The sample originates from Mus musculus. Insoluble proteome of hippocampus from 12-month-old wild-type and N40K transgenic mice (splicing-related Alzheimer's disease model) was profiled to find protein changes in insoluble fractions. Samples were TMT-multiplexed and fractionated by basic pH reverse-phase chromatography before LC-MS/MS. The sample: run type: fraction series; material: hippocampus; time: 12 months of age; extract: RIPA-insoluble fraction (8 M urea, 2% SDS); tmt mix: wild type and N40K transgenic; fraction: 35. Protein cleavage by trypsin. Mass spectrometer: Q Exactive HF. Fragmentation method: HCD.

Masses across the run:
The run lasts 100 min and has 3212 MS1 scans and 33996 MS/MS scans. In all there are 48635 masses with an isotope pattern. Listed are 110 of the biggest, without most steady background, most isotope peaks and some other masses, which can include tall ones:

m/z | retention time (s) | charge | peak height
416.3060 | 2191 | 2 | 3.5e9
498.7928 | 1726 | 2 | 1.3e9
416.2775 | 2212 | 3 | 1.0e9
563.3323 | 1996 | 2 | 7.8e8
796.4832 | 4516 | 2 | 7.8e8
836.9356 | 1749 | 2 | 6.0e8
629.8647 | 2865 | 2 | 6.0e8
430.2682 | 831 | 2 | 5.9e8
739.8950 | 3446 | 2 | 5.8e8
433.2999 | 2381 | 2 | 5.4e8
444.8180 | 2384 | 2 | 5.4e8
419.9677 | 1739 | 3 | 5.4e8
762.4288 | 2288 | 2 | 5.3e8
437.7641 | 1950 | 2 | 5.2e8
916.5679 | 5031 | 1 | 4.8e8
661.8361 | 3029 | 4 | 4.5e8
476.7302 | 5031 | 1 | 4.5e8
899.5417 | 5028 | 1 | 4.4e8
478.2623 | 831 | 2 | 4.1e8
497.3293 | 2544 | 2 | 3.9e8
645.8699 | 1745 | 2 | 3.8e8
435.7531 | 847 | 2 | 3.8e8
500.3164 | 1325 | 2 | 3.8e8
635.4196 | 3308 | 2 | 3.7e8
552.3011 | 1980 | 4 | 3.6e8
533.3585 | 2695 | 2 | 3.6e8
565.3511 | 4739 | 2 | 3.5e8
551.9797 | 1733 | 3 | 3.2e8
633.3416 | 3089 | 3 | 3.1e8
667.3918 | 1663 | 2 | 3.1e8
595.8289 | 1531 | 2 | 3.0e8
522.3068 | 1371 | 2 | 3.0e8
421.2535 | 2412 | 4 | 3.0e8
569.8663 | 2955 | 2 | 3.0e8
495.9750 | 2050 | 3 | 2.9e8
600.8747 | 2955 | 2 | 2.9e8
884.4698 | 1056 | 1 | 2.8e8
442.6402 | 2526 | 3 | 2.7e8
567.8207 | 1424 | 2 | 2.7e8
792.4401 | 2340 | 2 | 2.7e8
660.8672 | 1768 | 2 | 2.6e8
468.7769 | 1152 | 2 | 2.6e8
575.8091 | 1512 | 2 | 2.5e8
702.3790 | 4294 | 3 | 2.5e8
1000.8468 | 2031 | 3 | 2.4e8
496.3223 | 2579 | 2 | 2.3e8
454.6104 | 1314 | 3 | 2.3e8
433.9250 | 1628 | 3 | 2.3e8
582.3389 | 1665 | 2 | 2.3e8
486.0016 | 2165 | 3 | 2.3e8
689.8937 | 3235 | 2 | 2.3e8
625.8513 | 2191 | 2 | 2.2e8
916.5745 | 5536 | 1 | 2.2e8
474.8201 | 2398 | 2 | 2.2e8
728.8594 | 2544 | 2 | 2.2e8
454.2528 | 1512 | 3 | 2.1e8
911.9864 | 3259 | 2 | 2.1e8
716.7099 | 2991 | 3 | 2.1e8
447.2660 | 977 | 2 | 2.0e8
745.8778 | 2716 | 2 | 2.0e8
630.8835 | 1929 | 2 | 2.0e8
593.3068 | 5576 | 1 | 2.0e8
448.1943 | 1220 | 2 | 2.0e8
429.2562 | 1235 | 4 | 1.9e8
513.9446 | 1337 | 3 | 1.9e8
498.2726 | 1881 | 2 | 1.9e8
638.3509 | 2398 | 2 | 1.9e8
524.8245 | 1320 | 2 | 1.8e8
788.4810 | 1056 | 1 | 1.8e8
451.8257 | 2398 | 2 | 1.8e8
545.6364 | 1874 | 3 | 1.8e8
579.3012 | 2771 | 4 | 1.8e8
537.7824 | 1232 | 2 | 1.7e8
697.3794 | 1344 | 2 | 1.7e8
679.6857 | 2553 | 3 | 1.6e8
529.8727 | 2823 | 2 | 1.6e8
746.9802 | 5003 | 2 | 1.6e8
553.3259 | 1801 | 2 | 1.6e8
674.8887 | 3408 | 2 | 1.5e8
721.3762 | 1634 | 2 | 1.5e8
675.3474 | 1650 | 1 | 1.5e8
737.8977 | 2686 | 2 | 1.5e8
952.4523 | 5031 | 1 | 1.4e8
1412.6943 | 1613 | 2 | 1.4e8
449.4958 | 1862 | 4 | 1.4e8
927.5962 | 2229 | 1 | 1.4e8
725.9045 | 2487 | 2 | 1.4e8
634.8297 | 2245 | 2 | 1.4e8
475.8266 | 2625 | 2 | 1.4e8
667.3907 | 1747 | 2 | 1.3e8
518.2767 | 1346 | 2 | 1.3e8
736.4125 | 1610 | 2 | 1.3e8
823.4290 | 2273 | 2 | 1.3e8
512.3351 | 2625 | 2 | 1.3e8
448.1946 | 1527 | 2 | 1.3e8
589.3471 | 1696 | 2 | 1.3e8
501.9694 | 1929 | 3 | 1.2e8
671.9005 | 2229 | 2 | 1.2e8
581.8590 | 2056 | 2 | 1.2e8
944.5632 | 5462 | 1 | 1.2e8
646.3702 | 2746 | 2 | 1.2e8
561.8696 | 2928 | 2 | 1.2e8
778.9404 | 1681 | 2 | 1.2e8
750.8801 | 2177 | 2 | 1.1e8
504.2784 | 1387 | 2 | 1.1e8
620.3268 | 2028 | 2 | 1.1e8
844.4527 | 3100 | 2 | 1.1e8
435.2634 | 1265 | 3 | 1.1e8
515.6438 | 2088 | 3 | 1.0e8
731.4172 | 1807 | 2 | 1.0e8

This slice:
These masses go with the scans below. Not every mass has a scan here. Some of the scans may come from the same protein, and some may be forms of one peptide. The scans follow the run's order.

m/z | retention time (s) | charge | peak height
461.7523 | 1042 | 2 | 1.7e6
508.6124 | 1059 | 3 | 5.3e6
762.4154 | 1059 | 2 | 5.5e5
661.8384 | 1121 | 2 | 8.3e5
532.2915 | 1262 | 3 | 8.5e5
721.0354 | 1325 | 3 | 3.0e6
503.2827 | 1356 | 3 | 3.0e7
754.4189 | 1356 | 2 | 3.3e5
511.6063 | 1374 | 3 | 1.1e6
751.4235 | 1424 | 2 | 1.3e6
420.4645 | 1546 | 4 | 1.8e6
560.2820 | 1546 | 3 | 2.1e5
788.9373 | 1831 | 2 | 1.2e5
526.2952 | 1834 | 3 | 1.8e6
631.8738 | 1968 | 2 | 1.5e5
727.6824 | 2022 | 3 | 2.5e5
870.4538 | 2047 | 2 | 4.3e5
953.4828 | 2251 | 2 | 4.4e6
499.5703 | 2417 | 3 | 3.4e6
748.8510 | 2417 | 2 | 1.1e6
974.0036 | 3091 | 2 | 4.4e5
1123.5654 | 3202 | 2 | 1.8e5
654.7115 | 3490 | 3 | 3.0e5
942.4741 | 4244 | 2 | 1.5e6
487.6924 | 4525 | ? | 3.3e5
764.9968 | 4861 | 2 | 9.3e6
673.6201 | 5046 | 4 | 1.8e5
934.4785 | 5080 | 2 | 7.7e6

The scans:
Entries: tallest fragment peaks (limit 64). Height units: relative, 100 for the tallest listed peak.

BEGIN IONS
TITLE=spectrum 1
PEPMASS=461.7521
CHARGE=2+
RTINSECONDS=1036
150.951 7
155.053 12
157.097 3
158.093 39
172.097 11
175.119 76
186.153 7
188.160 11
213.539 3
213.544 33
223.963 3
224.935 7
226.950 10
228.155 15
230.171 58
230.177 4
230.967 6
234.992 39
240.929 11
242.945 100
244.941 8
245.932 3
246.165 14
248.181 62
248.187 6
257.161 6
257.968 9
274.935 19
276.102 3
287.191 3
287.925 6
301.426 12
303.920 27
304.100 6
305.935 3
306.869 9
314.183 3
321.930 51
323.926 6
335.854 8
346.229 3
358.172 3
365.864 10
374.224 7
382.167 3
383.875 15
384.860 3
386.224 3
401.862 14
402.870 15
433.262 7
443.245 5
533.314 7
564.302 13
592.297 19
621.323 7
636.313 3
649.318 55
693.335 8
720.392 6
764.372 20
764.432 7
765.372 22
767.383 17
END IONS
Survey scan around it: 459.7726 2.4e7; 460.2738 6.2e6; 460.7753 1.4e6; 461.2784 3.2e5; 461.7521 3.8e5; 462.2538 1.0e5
Peptide candidates:
1. (+229.16)-GSSMGVR (0.98)
Ions assigned: y1-NH3 158.09; y1 175.12; tag ion 230.17; y2-NH3 257.16; int SMG 276.10; b1 287.19; y3-NH3 314.18; a2 346.23; b2 374.22; a3 433.26; b3-H2O 443.25; a4 564.30; b4 592.30; a5 621.32; y6 636.31; b5 649.32

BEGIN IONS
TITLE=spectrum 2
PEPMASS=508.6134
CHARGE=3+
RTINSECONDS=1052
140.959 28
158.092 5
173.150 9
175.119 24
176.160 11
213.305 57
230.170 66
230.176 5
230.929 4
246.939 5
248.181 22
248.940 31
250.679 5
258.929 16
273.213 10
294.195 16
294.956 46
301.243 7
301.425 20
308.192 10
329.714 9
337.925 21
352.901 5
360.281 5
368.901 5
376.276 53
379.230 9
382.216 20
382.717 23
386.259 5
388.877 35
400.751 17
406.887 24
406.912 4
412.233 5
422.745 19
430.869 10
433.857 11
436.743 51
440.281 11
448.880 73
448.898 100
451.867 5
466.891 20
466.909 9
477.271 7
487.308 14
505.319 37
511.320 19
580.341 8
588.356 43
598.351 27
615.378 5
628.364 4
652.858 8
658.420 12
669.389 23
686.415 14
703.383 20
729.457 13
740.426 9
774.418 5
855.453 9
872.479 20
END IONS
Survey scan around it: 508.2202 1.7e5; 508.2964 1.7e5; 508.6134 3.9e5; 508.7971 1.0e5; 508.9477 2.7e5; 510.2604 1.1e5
Peptide candidates:
1. (+229.16)-RAASAADM(+15.99)EK(+229.16) (0.99)
Ions assigned: tag ion 230.17; b4 2+ 308.19; y1 376.28; b6 2+ 379.23; b7 2+ 436.74; b2-NH3 440.28; y2-H2O 487.31; y2 505.32; b3-NH3 511.32; y3-CH4SO 588.36; b4-NH3 598.35; b4 615.38; a5 658.42; b5-NH3 669.39; b5 686.42; y4-CH4SO 703.38; b6-NH3 740.43; y5-CH4SO 774.42; b7-NH3 855.45; b7 872.48

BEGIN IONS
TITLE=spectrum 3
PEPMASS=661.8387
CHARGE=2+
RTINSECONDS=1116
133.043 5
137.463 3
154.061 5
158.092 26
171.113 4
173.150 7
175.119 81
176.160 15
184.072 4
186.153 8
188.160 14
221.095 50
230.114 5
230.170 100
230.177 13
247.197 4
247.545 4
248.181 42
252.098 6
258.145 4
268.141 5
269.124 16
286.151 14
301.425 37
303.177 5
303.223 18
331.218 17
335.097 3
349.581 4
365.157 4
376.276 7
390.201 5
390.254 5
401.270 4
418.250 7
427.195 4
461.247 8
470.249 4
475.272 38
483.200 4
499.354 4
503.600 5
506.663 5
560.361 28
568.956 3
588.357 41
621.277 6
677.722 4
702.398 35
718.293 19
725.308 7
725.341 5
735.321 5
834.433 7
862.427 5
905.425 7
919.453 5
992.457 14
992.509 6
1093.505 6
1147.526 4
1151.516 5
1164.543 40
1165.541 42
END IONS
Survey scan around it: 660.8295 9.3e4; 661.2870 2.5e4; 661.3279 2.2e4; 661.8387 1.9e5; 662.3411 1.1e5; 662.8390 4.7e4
Peptide candidates:
1. (+229.16)-TSGLNC(+57.02)GTQR (0.99)
Ions assigned: immonium C(cam) 133.04; y1-NH3 158.09; y1 175.12; tag ion 230.17; int SGL 258.15; y2-NH3 286.15; y2 303.18; a1 303.22; b1 331.22; a2 390.25; b2 418.25; y4 461.25; b3 475.27; a4 560.36; b4 588.36; y5 621.28; b5 702.40; y6-NH3 718.29; y6 735.32; a6 834.43; b6 862.43; y8 905.43; b7 919.45; y9 992.46

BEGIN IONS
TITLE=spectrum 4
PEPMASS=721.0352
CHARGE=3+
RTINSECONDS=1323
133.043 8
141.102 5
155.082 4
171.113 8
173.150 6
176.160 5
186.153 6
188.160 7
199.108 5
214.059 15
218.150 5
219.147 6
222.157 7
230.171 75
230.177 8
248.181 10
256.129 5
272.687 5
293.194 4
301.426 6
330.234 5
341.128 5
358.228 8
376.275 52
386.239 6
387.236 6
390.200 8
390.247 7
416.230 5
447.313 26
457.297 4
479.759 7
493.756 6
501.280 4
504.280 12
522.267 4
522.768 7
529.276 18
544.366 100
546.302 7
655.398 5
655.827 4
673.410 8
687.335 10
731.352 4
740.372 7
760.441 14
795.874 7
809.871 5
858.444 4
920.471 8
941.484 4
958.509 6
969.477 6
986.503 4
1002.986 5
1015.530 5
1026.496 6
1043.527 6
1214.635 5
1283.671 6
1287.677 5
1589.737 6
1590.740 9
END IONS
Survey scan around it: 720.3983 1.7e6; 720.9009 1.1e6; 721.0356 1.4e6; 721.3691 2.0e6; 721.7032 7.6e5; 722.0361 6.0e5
Peptide candidates:
1. (+229.16)-C(+57.02)RPNTQGPTC(+57.02)SEPAK(+229.16) (0.99)
Ions assigned: immonium C(cam) 133.04; int GP 155.08; int PT-CO 171.11; int PT 199.11; tag ion 230.17; int GPT 256.13; y3 2+ 272.69; y1 376.28; b1 390.20; y2 447.31; b6 2+ 493.76; b7 2+ 522.27; b2-NH3 529.28; y3 544.37; b2 546.30; y4-H2O 655.40; y4 673.41; b4-NH3 740.37; y5 760.44; b5 858.44; y6 920.47; a6 958.51; b6-NH3 969.48; b6 986.50; a7 1015.53; b7-NH3 1026.50; b7 1043.53

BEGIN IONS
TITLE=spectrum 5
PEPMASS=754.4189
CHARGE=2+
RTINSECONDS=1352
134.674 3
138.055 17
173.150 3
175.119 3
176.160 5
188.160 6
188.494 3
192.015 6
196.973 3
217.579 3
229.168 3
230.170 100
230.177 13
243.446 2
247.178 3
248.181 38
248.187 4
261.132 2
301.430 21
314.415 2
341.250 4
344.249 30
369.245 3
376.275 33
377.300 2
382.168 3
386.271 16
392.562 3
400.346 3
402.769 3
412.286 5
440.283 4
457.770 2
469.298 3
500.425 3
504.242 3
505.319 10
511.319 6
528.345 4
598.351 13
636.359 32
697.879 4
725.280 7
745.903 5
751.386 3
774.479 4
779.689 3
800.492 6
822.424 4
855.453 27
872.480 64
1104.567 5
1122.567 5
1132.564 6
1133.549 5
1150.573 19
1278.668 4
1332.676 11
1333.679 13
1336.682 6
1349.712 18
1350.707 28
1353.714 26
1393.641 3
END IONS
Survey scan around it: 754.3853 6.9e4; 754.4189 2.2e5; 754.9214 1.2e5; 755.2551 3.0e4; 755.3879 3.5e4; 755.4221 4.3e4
Relative to scan 2, this peptide measures about 16.00 Da lighter. Shared peaks include that scan's b7, y1 and y2.
Peptide candidates:
1. (+229.16)-RAASAADMEK(+229.16) (0.99)
Ions assigned: tag ion 230.17; y1 376.28; b1 386.27; b2-NH3 440.28; y2 505.32; b3-NH3 511.32; b3 528.35; b4-NH3 598.35; y3 636.36; precursor-NH3 2+ 745.90; y4 751.39; y5 822.42; b7-NH3 855.45; b7 872.48; a9 1104.57; y9 1122.57; b9 1132.56

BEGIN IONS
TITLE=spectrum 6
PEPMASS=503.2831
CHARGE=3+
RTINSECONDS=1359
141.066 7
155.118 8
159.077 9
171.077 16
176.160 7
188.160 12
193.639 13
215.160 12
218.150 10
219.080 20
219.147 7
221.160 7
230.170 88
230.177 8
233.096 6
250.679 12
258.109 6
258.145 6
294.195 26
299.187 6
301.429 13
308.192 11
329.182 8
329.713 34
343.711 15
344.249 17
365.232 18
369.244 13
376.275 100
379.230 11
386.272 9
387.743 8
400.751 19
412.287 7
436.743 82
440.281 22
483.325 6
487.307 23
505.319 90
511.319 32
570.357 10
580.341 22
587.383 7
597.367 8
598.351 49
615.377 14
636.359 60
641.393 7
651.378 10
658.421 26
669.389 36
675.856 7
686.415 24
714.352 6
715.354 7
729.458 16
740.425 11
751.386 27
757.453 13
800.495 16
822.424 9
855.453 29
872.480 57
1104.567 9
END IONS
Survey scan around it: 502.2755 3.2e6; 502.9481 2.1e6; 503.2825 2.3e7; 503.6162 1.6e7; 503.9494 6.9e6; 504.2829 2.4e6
Same neutral mass as scan 5, at another charge and at about the same time. The peaks in common include that scan's b1, b7, y1, y2, y3, y4 and y5.
Peptide candidates:
1. (+229.16)-RAASAADMEK(+229.16) (0.99)
Ions assigned: int AS-H2O 141.07; int AS 159.08; b1 2+ 193.64; tag ion 230.17; int AAD 258.11; b4-H2O 2+ 299.19; b4 2+ 308.19; b5 2+ 343.71; y1 376.28; b6 2+ 379.23; b1 386.27; b7 2+ 436.74; b2-NH3 440.28; y2-H2O 487.31; y2 505.32; b3-NH3 511.32; a4 587.38; b4-H2O 597.37; b4-NH3 598.35; b4 615.38; y3 636.36; a5 658.42; b5-NH3 669.39; b5 686.42; a6 729.46; b6-NH3 740.43; y4 751.39; b6 757.45; y5 822.42; b7-NH3 855.45; b7 872.48

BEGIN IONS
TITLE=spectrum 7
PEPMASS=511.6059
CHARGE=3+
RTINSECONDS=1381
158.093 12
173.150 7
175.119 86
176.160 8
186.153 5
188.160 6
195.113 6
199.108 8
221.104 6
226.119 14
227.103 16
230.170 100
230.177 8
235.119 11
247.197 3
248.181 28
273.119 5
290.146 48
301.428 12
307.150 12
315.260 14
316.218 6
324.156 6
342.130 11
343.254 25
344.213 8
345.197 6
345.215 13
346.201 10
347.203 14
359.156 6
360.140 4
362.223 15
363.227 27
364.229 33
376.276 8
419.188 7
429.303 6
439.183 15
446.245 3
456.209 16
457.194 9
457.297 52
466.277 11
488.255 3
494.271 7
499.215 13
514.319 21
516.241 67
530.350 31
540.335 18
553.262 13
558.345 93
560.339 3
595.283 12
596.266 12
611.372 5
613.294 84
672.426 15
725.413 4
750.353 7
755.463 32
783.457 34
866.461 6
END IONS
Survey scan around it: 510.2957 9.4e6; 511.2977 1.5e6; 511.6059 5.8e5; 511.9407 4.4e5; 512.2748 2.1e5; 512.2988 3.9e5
Peptide candidates:
1. (+229.16)-LNTPQHPPEDR (0.99)
Ions assigned: y1-NH3 158.09; y1 175.12; int PP 195.11; int TP 199.11; int PQ 226.12; int PE 227.10; tag ion 230.17; int HP 235.12; y2-NH3 273.12; y2 290.15; y5 2+ 307.15; a1 315.26; int PPE 324.16; int PED 342.13; b1 343.25; y3 419.19; a2 429.30; int PPED 439.18; b2 457.30; y4-NH3 499.22; y4 516.24; a3 530.35; b3-H2O 540.34; b3 558.35; y5-H2O 595.28; y5-NH3 596.27; y5 613.29; y6 750.35; a5 755.46; b5 783.46

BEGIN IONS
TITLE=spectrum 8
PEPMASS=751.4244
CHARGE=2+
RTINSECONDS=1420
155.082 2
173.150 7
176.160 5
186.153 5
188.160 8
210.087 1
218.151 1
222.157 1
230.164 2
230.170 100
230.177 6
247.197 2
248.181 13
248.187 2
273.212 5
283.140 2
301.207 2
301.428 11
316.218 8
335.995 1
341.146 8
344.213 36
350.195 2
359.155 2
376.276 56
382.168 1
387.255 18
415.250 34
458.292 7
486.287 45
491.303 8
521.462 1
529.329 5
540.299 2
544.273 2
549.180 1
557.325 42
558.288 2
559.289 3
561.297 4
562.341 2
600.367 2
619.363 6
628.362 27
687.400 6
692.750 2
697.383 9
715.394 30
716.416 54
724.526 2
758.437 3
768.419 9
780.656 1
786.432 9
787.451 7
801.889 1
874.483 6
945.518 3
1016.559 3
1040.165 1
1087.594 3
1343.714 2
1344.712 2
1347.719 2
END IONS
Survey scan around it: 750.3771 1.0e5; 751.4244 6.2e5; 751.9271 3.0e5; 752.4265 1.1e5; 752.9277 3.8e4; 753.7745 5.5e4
Peptide candidates:
1. (+229.16)-NAAAASAPGADK(+229.16) (0.99)
Ions assigned: int PG 155.08; tag ion 230.17; a1 316.22; int PGAD 341.15; b1 344.21; y1 376.28; a2 387.26; b2 415.25; a3 458.29; b3 486.29; y2 491.30; a4 529.33; b4-NH3 540.30; b4 557.33; y3 562.34; a5 600.37; y4 619.36; b5 628.36; a6 687.40; b6-H2O 697.38; b6 715.39; y5 716.42; a7 758.44; b7-H2O 768.42; b7 786.43; y6 787.45; y7 874.48; y8 945.52; y9 1016.56; y10 1087.59

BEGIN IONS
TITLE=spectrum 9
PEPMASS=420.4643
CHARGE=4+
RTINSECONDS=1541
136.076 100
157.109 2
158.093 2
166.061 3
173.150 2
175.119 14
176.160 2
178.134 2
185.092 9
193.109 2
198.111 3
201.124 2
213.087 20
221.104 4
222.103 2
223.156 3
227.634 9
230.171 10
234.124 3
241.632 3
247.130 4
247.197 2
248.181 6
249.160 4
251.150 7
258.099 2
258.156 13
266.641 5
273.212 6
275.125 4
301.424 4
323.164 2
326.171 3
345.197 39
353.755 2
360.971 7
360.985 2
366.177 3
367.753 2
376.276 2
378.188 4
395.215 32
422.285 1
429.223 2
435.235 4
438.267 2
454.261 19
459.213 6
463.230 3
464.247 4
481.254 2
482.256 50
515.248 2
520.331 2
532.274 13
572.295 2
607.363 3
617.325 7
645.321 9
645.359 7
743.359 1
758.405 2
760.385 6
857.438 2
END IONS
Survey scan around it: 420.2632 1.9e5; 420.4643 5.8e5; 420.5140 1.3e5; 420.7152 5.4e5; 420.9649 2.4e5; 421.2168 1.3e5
Peptide candidates:
1. (+229.16)-DHYLPDLHHM(+15.99)R (0.98)
Ions assigned: immonium Y 136.08; y1-H2O 157.11; y1-NH3 158.09; y1 175.12; int PD-CO 185.09; int PD 213.09; int LH-CO 223.16; tag ion 230.17; b2 2+ 241.63; int HH-CO 247.13; int LH 251.15; y2-CH4SO 258.16; int HH 275.13; b3 2+ 323.16; int LPD 326.17; b1 345.20; int DLH 366.18; y3-CH4SO 395.22; a2 454.26; y3 459.21; int PDLH 463.23; b2-H2O 464.25; b2 482.26; y4-CH4SO 532.27; a3 617.33; b3 645.32; y5-CH4SO 645.36; b4 758.41; y6-CH4SO 760.39; y7-CH4SO 857.44

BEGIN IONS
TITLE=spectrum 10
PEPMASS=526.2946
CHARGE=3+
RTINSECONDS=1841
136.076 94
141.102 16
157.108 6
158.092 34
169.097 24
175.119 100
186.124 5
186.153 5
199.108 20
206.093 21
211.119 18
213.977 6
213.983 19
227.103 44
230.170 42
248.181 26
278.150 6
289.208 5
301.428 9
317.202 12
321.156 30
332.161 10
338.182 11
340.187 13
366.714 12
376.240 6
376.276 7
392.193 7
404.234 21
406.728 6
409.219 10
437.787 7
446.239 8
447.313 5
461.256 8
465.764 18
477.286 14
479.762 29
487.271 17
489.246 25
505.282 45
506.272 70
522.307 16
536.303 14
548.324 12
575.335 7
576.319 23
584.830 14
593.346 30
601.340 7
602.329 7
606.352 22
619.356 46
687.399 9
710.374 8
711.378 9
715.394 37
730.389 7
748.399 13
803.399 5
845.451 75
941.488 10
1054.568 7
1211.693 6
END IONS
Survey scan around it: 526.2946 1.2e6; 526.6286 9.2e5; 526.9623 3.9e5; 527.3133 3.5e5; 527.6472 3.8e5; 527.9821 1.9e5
Peptide candidates:
1. (+229.16)-SSTARPELPAYR (0.99)
Ions assigned: immonium Y 136.08; int PA-CO 141.10; y1-H2O 157.11; y1-NH3 158.09; int PA 169.10; y1 175.12; int PE-CO 199.11; int PE 227.10; tag ion 230.17; a1 289.21; b1 317.20; y2-NH3 321.16; int PAY 332.16; y2 338.18; int PEL 340.19; b5 2+ 366.71; a2 376.24; y3-NH3 392.19; b2 404.23; b6-NH3 2+ 406.73; y3 409.22; a3 477.29; b7 2+ 479.76; b3-H2O 487.27; y4-NH3 489.25; b3 505.28; y4 506.27; b8 2+ 536.30; a4 548.32; b4 576.32; b9 2+ 584.83; y5-NH3 602.33; y5 619.36; b5-NH3 715.39; y6-H2O 730.39; y6 748.40; y7 845.45; b7-NH3 941.49; b8-NH3 1054.57

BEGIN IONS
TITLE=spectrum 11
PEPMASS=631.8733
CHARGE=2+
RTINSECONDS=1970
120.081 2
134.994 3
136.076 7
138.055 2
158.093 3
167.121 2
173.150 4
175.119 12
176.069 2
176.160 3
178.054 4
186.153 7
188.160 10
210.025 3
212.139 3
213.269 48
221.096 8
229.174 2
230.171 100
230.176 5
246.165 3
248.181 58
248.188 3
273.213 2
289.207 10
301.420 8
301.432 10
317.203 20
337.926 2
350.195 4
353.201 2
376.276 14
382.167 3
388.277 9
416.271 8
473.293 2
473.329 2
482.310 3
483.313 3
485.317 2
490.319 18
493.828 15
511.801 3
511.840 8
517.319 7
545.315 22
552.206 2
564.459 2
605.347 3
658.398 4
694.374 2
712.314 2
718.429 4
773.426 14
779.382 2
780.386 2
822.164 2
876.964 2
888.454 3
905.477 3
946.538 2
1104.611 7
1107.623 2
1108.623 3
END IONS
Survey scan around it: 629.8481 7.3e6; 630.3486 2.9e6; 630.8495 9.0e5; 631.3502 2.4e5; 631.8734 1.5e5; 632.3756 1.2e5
Peptide candidates:
1. (+229.16)-SVEIDNK(+229.16) (0.99)
Ions assigned: tag ion 230.17; a1 289.21; b1 317.20; y1 376.28; a2 388.28; b2 416.27; y2-NH3 473.29; y2 490.32; a3 517.32; b3 545.32; y3 605.35; b4 658.40; y4 718.43; b5 773.43; y6 946.54

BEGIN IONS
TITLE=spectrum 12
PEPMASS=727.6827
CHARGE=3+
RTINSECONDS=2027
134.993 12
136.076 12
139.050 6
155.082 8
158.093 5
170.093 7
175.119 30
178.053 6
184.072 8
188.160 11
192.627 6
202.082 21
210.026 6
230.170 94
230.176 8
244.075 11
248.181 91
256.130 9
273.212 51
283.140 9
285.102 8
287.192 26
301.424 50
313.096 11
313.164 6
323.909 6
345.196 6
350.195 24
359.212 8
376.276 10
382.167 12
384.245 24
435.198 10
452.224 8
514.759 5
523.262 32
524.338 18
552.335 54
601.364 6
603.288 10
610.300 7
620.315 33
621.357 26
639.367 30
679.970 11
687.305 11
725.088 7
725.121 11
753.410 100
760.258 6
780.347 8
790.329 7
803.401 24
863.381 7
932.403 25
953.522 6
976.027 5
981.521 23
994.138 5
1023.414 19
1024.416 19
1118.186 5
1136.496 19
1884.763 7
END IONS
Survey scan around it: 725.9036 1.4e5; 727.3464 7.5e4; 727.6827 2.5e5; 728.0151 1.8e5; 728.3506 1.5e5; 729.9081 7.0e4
Peptide candidates:
1. (+229.16)-GPPASNVELC(+57.02)M(+15.99)C(+57.02)PANYR (0.90)
Ions assigned: immonium Y 136.08; y1-NH3 158.09; y1 175.12; tag ion 230.17; int PAS 256.13; int PAN 283.14; b1 287.19; y6-NH3 2+ 382.17; b2 384.25; y3-NH3 435.20; y3 452.22; y4 523.26; a4 524.34; b4 552.34; y5-NH3 603.29; y5 620.32; b5-H2O 621.36; b5 639.37; b6 753.41; y6 780.35; y7-CH4SO 863.38; a8 953.52; b8 981.52; y8-CH4SO 1023.41; y8-CH4SO 13C 1024.42; y9-CH4SO 1136.50

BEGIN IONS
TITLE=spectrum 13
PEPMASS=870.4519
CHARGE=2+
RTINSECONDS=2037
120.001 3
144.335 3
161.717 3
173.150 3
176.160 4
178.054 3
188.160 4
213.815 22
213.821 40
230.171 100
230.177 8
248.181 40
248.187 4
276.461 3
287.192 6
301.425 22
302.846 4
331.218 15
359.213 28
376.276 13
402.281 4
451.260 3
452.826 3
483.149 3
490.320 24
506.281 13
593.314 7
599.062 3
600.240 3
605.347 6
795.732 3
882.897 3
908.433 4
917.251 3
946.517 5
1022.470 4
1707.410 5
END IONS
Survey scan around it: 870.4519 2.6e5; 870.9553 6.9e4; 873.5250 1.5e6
Peptide candidates:
1. (+229.16)-EFSNSNNLDNK(+229.16) (0.99)
Ions assigned: tag ion 230.17; a1 331.22; b1 359.21; y1 376.28; y2 490.32; b2 506.28; b3 593.31; y3 605.35; b6 908.43; y6 946.52; b7 1022.47

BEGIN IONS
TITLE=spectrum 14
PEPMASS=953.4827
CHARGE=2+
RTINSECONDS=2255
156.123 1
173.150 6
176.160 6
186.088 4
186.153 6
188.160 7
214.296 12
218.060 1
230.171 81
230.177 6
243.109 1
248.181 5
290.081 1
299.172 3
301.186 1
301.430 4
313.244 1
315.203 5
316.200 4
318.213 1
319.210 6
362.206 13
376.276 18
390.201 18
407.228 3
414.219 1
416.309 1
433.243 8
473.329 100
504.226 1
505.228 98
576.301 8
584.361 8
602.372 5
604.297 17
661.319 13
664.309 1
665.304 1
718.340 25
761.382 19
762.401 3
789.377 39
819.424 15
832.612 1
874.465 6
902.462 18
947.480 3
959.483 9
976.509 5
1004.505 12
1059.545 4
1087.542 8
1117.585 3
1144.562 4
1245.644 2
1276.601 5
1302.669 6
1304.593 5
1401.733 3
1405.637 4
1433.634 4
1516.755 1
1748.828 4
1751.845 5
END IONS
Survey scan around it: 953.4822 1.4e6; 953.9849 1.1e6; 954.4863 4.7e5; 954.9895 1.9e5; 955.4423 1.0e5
Peptide candidates:
1. (+229.16)-C(+57.02)DVGGALGQGC(+57.02)EPK(+229.16) (0.99)
Ions assigned: int GQ 186.09; int GC(+57.02) 218.06; tag ion 230.17; int GQG 243.11; int C(+57.02)E 290.08; int LGQ 299.17; a1 362.21; y1 376.28; b1 390.20; y2 473.33; b2 505.23; a3 576.30; y3-H2O 584.36; y3 602.37; b3 604.30; b4 661.32; b5 718.34; a6 761.38; y4 762.40; b6 789.38; y5 819.42; a7 874.47; b7 902.46; y6 947.48; b8 959.48; y7 1004.51; a9 1059.55; b9 1087.54; y8 1117.59; b10 1144.56; y10 1245.64; a11 1276.60; y11 1302.67; b11 1304.59; y12 1401.73; a12 1405.64; b12 1433.63; y13 1516.76

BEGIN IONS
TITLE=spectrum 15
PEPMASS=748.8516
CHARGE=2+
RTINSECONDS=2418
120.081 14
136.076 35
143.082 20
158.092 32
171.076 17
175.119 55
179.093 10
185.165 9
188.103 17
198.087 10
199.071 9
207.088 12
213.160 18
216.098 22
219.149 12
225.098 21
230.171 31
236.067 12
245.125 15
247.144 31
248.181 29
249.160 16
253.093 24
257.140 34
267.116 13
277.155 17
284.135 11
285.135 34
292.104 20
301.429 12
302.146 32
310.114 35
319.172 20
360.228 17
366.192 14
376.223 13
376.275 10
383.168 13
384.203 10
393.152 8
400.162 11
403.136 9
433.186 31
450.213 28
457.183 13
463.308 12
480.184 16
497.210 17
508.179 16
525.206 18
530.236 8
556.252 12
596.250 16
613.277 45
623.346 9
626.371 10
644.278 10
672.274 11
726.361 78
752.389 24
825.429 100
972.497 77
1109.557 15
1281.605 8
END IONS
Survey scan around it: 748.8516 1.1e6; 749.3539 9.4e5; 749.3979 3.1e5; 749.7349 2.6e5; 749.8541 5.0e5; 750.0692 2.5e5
Peptide candidates:
1. NTGDHFVLYMGSR (0.99)
Ions assigned: immonium F 120.08; immonium Y 136.08; y1-NH3 158.09; y1 175.12; int VL-CO 185.17; a2 188.10; b2-H2O 198.09; b2-NH3 199.07; int VL 213.16; b2 216.10; int FV-CO 219.15; int DH-CO 225.10; a3 245.13; int FV 247.14; int LY-CO 249.16; int DH 253.09; int HF-CO 257.14; int LY 277.16; int HF 285.14; y3-NH3 302.15; int GDH 310.11; y3 319.17; int FVL 360.23; int VLY 376.22; int HFV 384.20; int DHF 400.16; y4-NH3 433.19; y4 450.21; int GDHF 457.18; a5 497.21; b5-NH3 508.18; b5 525.21; y5-NH3 596.25; y5 613.28; a6 644.28; b6 672.27; y6 726.36; y7 825.43; y8 972.50; y9 1109.56; y11 1281.61

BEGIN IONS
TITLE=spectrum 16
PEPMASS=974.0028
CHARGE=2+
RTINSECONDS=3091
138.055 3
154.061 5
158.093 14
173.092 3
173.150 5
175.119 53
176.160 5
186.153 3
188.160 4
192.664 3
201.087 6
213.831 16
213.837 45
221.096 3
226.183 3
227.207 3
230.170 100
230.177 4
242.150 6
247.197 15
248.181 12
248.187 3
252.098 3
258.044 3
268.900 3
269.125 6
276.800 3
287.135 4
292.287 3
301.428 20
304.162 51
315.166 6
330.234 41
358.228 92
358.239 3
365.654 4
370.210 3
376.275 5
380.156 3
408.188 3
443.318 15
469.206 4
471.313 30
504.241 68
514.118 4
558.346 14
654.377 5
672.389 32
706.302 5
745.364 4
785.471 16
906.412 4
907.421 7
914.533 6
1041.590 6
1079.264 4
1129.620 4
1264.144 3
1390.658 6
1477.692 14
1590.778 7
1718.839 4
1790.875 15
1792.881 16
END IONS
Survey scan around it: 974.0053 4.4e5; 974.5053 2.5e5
Peptide candidates:
1. (+229.16)-QISNLQQSISDAEQ(+0.98)R (0.99)
Ions assigned: y1-NH3 158.09; int AE-CO 173.09; y1 175.12; int AE 201.09; tag ion 230.17; int LQ 242.15; y2-NH3 287.14; y2 304.16; int ISN 315.17; a1 330.23; b1 358.23; int LQQ 370.21; a2 443.32; b2 471.31; y4 504.24; b3 558.35; b4-H2O 654.38; b4 672.39; y6 706.30; b5 785.47; y8 906.41; b7 1041.59

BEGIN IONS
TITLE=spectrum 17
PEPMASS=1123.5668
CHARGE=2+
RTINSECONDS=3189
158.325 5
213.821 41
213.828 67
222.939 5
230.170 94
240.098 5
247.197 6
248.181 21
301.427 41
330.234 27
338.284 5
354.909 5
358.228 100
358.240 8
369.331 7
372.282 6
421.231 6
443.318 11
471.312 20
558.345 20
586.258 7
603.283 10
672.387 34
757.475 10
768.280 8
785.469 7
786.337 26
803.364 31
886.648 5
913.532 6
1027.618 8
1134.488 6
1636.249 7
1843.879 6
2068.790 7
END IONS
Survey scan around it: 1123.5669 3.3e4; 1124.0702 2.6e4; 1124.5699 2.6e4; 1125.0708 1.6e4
Compared with scan 16, the neutral mass is about 299.13 Da heavier. The peaks in common include scan 16's b1, b2, b3, b4 and b5. Moved by the same mass: that scan's y2 to 603.28 (y5 here), y4 to 803.36 (y7 here).
Peptide candidates:
1. (+229.16)-QISNLQQSISDAEQRGEN (0.90)
Ions assigned: tag ion 230.17; a1 330.23; b1 358.23; a2 443.32; b2 471.31; b3 558.35; y5-NH3 586.26; y5 603.28; b4 672.39; a5 757.48; b5 785.47; y7-NH3 786.34; y7 803.36; b6 913.53

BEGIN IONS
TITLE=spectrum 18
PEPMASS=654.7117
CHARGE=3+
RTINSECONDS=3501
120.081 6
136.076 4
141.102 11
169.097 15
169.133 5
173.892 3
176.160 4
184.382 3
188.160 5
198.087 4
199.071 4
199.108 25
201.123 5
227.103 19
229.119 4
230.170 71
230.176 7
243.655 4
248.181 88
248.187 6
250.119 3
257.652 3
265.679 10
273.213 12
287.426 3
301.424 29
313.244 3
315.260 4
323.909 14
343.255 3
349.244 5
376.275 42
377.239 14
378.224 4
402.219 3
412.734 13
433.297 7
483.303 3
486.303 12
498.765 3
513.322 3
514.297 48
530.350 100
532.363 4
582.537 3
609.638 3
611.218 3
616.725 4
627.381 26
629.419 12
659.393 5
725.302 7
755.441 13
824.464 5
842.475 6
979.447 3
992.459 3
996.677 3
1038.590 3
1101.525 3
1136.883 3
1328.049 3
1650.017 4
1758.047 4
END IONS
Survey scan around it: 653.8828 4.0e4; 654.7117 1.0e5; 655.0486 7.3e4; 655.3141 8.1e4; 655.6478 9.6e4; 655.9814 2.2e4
Peptide candidates:
1. (+229.16)-FHIQSPVPAPEPGK(+229.16) (0.99)
Ions assigned: immonium F 120.08; int PA-CO 141.10; int PA 169.10; int PE-CO 199.11; int PE 227.10; tag ion 230.17; b2 2+ 257.65; y3 2+ 265.68; a1 349.24; y1 376.28; b1 377.24; b4 2+ 378.22; b5-H2O 2+ 412.73; y2 433.30; a2 486.30; y3-NH3 513.32; b2 514.30; y3 530.35; b3 627.38; y4 659.39; b4 755.44; b5-H2O 824.46; b5 842.48; b7 1038.59

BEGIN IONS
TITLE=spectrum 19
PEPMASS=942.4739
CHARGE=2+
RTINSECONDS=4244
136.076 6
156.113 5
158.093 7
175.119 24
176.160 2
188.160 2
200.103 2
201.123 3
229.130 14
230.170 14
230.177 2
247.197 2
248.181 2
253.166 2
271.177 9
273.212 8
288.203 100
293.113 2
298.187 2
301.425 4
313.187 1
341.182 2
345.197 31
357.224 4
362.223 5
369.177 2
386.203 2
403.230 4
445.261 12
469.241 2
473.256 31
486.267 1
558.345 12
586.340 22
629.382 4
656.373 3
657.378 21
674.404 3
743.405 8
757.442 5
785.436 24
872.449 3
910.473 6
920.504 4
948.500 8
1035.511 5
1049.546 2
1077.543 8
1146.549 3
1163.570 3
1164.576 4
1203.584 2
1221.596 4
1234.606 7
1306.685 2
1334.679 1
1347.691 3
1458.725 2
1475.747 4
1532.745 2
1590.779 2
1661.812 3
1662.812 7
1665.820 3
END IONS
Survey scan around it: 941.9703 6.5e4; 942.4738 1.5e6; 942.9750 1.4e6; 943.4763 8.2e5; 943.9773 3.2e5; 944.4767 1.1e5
Peptide candidates:
1. (+229.16)-DQLAQYESGLM(+15.99)DLR (0.99)
Ions assigned: immonium Y 136.08; y1-NH3 158.09; y1 175.12; int AQ 200.10; tag ion 230.17; y2-NH3 271.18; y2 288.20; int YE 293.11; int QLA 313.19; b1 345.20; y3-NH3 386.20; y3 403.23; a2 445.26; b2 473.26; y4-CH4SO 486.27; a3 558.35; b3 586.34; a4 629.38; y6-CH4SO 656.37; b4 657.38; y7-CH4SO 743.41; a5 757.44; b5 785.44; y8-CH4SO 872.45; precursor-CH4SO 2+ 910.47; a6 920.50; b6 948.50; y9-CH4SO 1035.51; a7 1049.55; b7 1077.54; y10-CH4SO 1163.57; b8 1164.58; b9-H2O 1203.58; b9 1221.60; y11-CH4SO 1234.61; a10 1306.69; b10 1334.68; y12-CH4SO 1347.69; y13-CH4SO 1475.75; b12-CH4SO 1532.75

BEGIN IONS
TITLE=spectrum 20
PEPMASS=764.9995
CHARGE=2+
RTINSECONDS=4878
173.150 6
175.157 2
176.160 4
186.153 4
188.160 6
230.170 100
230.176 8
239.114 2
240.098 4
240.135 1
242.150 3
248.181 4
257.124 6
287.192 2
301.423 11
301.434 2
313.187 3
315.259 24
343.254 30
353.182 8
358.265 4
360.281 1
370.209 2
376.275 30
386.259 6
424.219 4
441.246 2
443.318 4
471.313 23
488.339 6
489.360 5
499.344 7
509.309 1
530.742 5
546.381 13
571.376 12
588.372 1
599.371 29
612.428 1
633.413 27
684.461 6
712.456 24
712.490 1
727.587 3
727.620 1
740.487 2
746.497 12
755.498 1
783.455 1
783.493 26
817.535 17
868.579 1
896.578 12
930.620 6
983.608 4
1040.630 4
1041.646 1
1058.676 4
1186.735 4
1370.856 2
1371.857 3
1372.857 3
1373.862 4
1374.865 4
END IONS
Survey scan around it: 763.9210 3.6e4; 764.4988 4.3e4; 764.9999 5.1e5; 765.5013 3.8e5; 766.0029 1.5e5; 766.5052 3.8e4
Peptide candidates:
1. (+229.16)-IQQLAISGLK(+229.16) (0.99)
Ions assigned: tag ion 230.17; int QL 242.15; int QQ 257.12; int QLA 313.19; a1 315.26; b1 343.25; y1-H2O 358.27; int QQL 370.21; y1 376.28; int QQLA 441.25; a2 443.32; b2 471.31; y2 489.36; y3 546.38; a3 571.38; b3 599.37; y4 633.41; a4 684.46; b4 712.46; y5 746.50; a5 755.50; b5 783.49; y6 817.54; a6 868.58; b6 896.58; y7 930.62; b7 983.61; b8 1040.63; y8-NH3 1041.65; y8 1058.68; y9 1186.74

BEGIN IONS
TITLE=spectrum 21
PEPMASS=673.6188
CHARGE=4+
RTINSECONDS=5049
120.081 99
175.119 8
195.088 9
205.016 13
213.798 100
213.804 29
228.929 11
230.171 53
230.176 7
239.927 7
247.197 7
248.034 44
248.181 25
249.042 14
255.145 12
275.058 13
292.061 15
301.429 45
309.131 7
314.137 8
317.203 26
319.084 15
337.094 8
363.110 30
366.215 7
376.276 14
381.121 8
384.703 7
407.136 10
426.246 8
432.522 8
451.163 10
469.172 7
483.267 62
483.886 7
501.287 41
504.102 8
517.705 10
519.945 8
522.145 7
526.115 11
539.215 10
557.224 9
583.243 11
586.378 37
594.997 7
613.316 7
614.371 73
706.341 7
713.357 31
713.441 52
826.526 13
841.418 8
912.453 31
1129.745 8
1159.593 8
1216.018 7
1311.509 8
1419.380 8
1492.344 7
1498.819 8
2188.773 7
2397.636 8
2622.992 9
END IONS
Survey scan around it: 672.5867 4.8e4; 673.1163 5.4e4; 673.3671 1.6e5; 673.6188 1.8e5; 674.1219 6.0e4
Peptide candidates:
1. (+229.16)-SPSLVLFLNHGHFVAQTEGPGPR picked at isotope +2 (0.95)
Ions assigned: immonium F 120.08; y1 175.12; tag ion 230.17; y2-NH3 255.15; int NHG 309.13; b1 317.20; y4 426.25; y5 483.27; b3 501.29; a4 586.38; b4 614.37; y7 713.36; b5 713.44; b6 826.53; y8 841.42; y9 912.45

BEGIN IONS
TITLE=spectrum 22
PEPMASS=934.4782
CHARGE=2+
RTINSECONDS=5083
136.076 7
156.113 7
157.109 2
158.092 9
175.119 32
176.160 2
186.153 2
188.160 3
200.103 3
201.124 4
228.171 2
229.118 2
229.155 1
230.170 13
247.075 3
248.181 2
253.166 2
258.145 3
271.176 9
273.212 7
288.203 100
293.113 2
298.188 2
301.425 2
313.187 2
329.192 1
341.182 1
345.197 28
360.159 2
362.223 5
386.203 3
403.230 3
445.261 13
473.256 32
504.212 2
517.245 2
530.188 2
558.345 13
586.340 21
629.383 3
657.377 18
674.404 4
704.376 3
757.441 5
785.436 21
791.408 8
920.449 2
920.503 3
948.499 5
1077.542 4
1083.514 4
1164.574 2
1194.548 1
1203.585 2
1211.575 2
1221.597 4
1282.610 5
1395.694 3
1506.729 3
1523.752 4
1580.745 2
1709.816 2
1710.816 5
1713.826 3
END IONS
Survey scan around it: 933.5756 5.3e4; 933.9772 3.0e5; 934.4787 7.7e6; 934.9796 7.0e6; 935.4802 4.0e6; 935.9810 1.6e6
Compared with scan 19, the neutral mass is about 15.99 Da lighter. Shared peaks include scan 19's b5, b6, b7, b8, b9, y1, y2 and y3.
Peptide candidates:
1. (+229.16)-DQLAQYESGLMDLR (0.99)
Ions assigned: immonium Y 136.08; y1-H2O 157.11; y1-NH3 158.09; y1 175.12; int AQ 200.10; int DL-CO 201.12; int DL 229.12; tag ion 230.17; int MD 247.08; int SGL 258.15; y2-NH3 271.18; y2 288.20; int YE 293.11; int QLA 313.19; b1 345.20; int LMD 360.16; y3-NH3 386.20; y3 403.23; a2 445.26; b2 473.26; y4-NH3 517.25; a3 558.35; b3 586.34; a4 629.38; b4 657.38; y6 704.38; a5 757.44; b5 785.44; y7 791.41; y8 920.45; a6 920.50; b6 948.50; b7 1077.54; y9 1083.51; b8 1164.57; y10-NH3 1194.55; b9-H2O 1203.59; y10 1211.58; b9 1221.60; y11 1282.61; y12 1395.69; y13-NH3 1506.73; y13 1523.75; b12 1580.75

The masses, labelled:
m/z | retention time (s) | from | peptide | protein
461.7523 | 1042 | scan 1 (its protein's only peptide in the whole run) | (+229.16)-GSSMGVR | Taok1 (rests on one peptide)
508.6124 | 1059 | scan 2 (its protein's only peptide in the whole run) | (+229.16)-RAASAADM(+15.99)EK(+229.16) | Begain (rests on one peptide)
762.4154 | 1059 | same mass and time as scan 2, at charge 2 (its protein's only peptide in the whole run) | (+229.16)-RAASAADM(+15.99)EK(+229.16) | Begain (rests on one peptide)
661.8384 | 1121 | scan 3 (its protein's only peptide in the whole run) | (+229.16)-TSGLNC(+57.02)GTQR | Nfx1 (rests on one peptide)
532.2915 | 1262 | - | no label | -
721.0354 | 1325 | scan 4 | (+229.16)-C(+57.02)RPNTQGPTC(+57.02)SEPAK(+229.16) | Lama5
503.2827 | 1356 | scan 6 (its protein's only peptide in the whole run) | (+229.16)-RAASAADMEK(+229.16) | Begain (rests on one peptide)
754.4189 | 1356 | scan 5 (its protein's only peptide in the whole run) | (+229.16)-RAASAADMEK(+229.16) | Begain (rests on one peptide)
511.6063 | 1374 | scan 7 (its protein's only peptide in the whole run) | (+229.16)-LNTPQHPPEDR | Jph1 (rests on one peptide)
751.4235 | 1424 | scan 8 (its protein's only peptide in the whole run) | (+229.16)-NAAAASAPGADK(+229.16) | Mrpl53 (rests on one peptide)
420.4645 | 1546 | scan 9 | (+229.16)-DHYLPDLHHM(+15.99)R | Lama5
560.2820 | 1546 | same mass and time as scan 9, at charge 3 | (+229.16)-DHYLPDLHHM(+15.99)R | Lama5
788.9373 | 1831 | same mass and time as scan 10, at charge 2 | (+229.16)-SSTARPELPAYR | Lama5
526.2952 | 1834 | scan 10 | (+229.16)-SSTARPELPAYR | Lama5
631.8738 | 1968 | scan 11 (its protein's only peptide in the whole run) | (+229.16)-SVEIDNK(+229.16) | Yme1l1 (rests on one peptide)
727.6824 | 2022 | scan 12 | (+229.16)-GPPASNVELC(+57.02)M(+15.99)C(+57.02)PANYR | Lama5
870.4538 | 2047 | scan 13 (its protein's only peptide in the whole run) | (+229.16)-EFSNSNNLDNK(+229.16) | Zeb2 (rests on one peptide)
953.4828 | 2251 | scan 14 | (+229.16)-C(+57.02)DVGGALGQGC(+57.02)EPK(+229.16) | Lama5
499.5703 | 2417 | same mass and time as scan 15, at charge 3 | NTGDHFVLYMGSR | Lama5
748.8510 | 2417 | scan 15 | NTGDHFVLYMGSR | Lama5
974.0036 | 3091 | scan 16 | (+229.16)-QISNLQQSISDAEQ(+0.98)R | KRT1 of Homo sapiens (or a close relative), a contaminant
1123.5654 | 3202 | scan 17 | (+229.16)-QISNLQQSISDAEQRGEN | KRT1 of Homo sapiens (or a close relative), a contaminant
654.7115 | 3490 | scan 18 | (+229.16)-FHIQSPVPAPEPGK(+229.16) | Lama5
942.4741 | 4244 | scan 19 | (+229.16)-DQLAQYESGLM(+15.99)DLR | Lama5
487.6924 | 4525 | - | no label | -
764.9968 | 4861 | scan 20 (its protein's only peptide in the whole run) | (+229.16)-IQQLAISGLK(+229.16) | Ap3m2 (or a close relative) (rests on one peptide)
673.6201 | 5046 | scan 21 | (+229.16)-SPSLVLFLNHGHFVAQTEGPGPR picked at isotope +2 | Lama5
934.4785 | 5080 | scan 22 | (+229.16)-DQLAQYESGLMDLR | Lama5

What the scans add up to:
- Scans 4, 9, 10, 12, 14, 15, 18, 19, 21 and 22: 9 peptides of Laminin subunit alpha-5 (Lama5, Q61001). These scans cover residues 836-849, 855-880, 1823-1839, 2374-2387, 2766-2792, 3387-3409 and 3648-3659 of its 3718 residues.
- Scans 16 and 17: 2 peptides of Keratin, type II cytoskeletal 1 (KRT1, P04264, Homo sapiens), a common contaminant. These scans cover residues 418-435 of its 644 residues.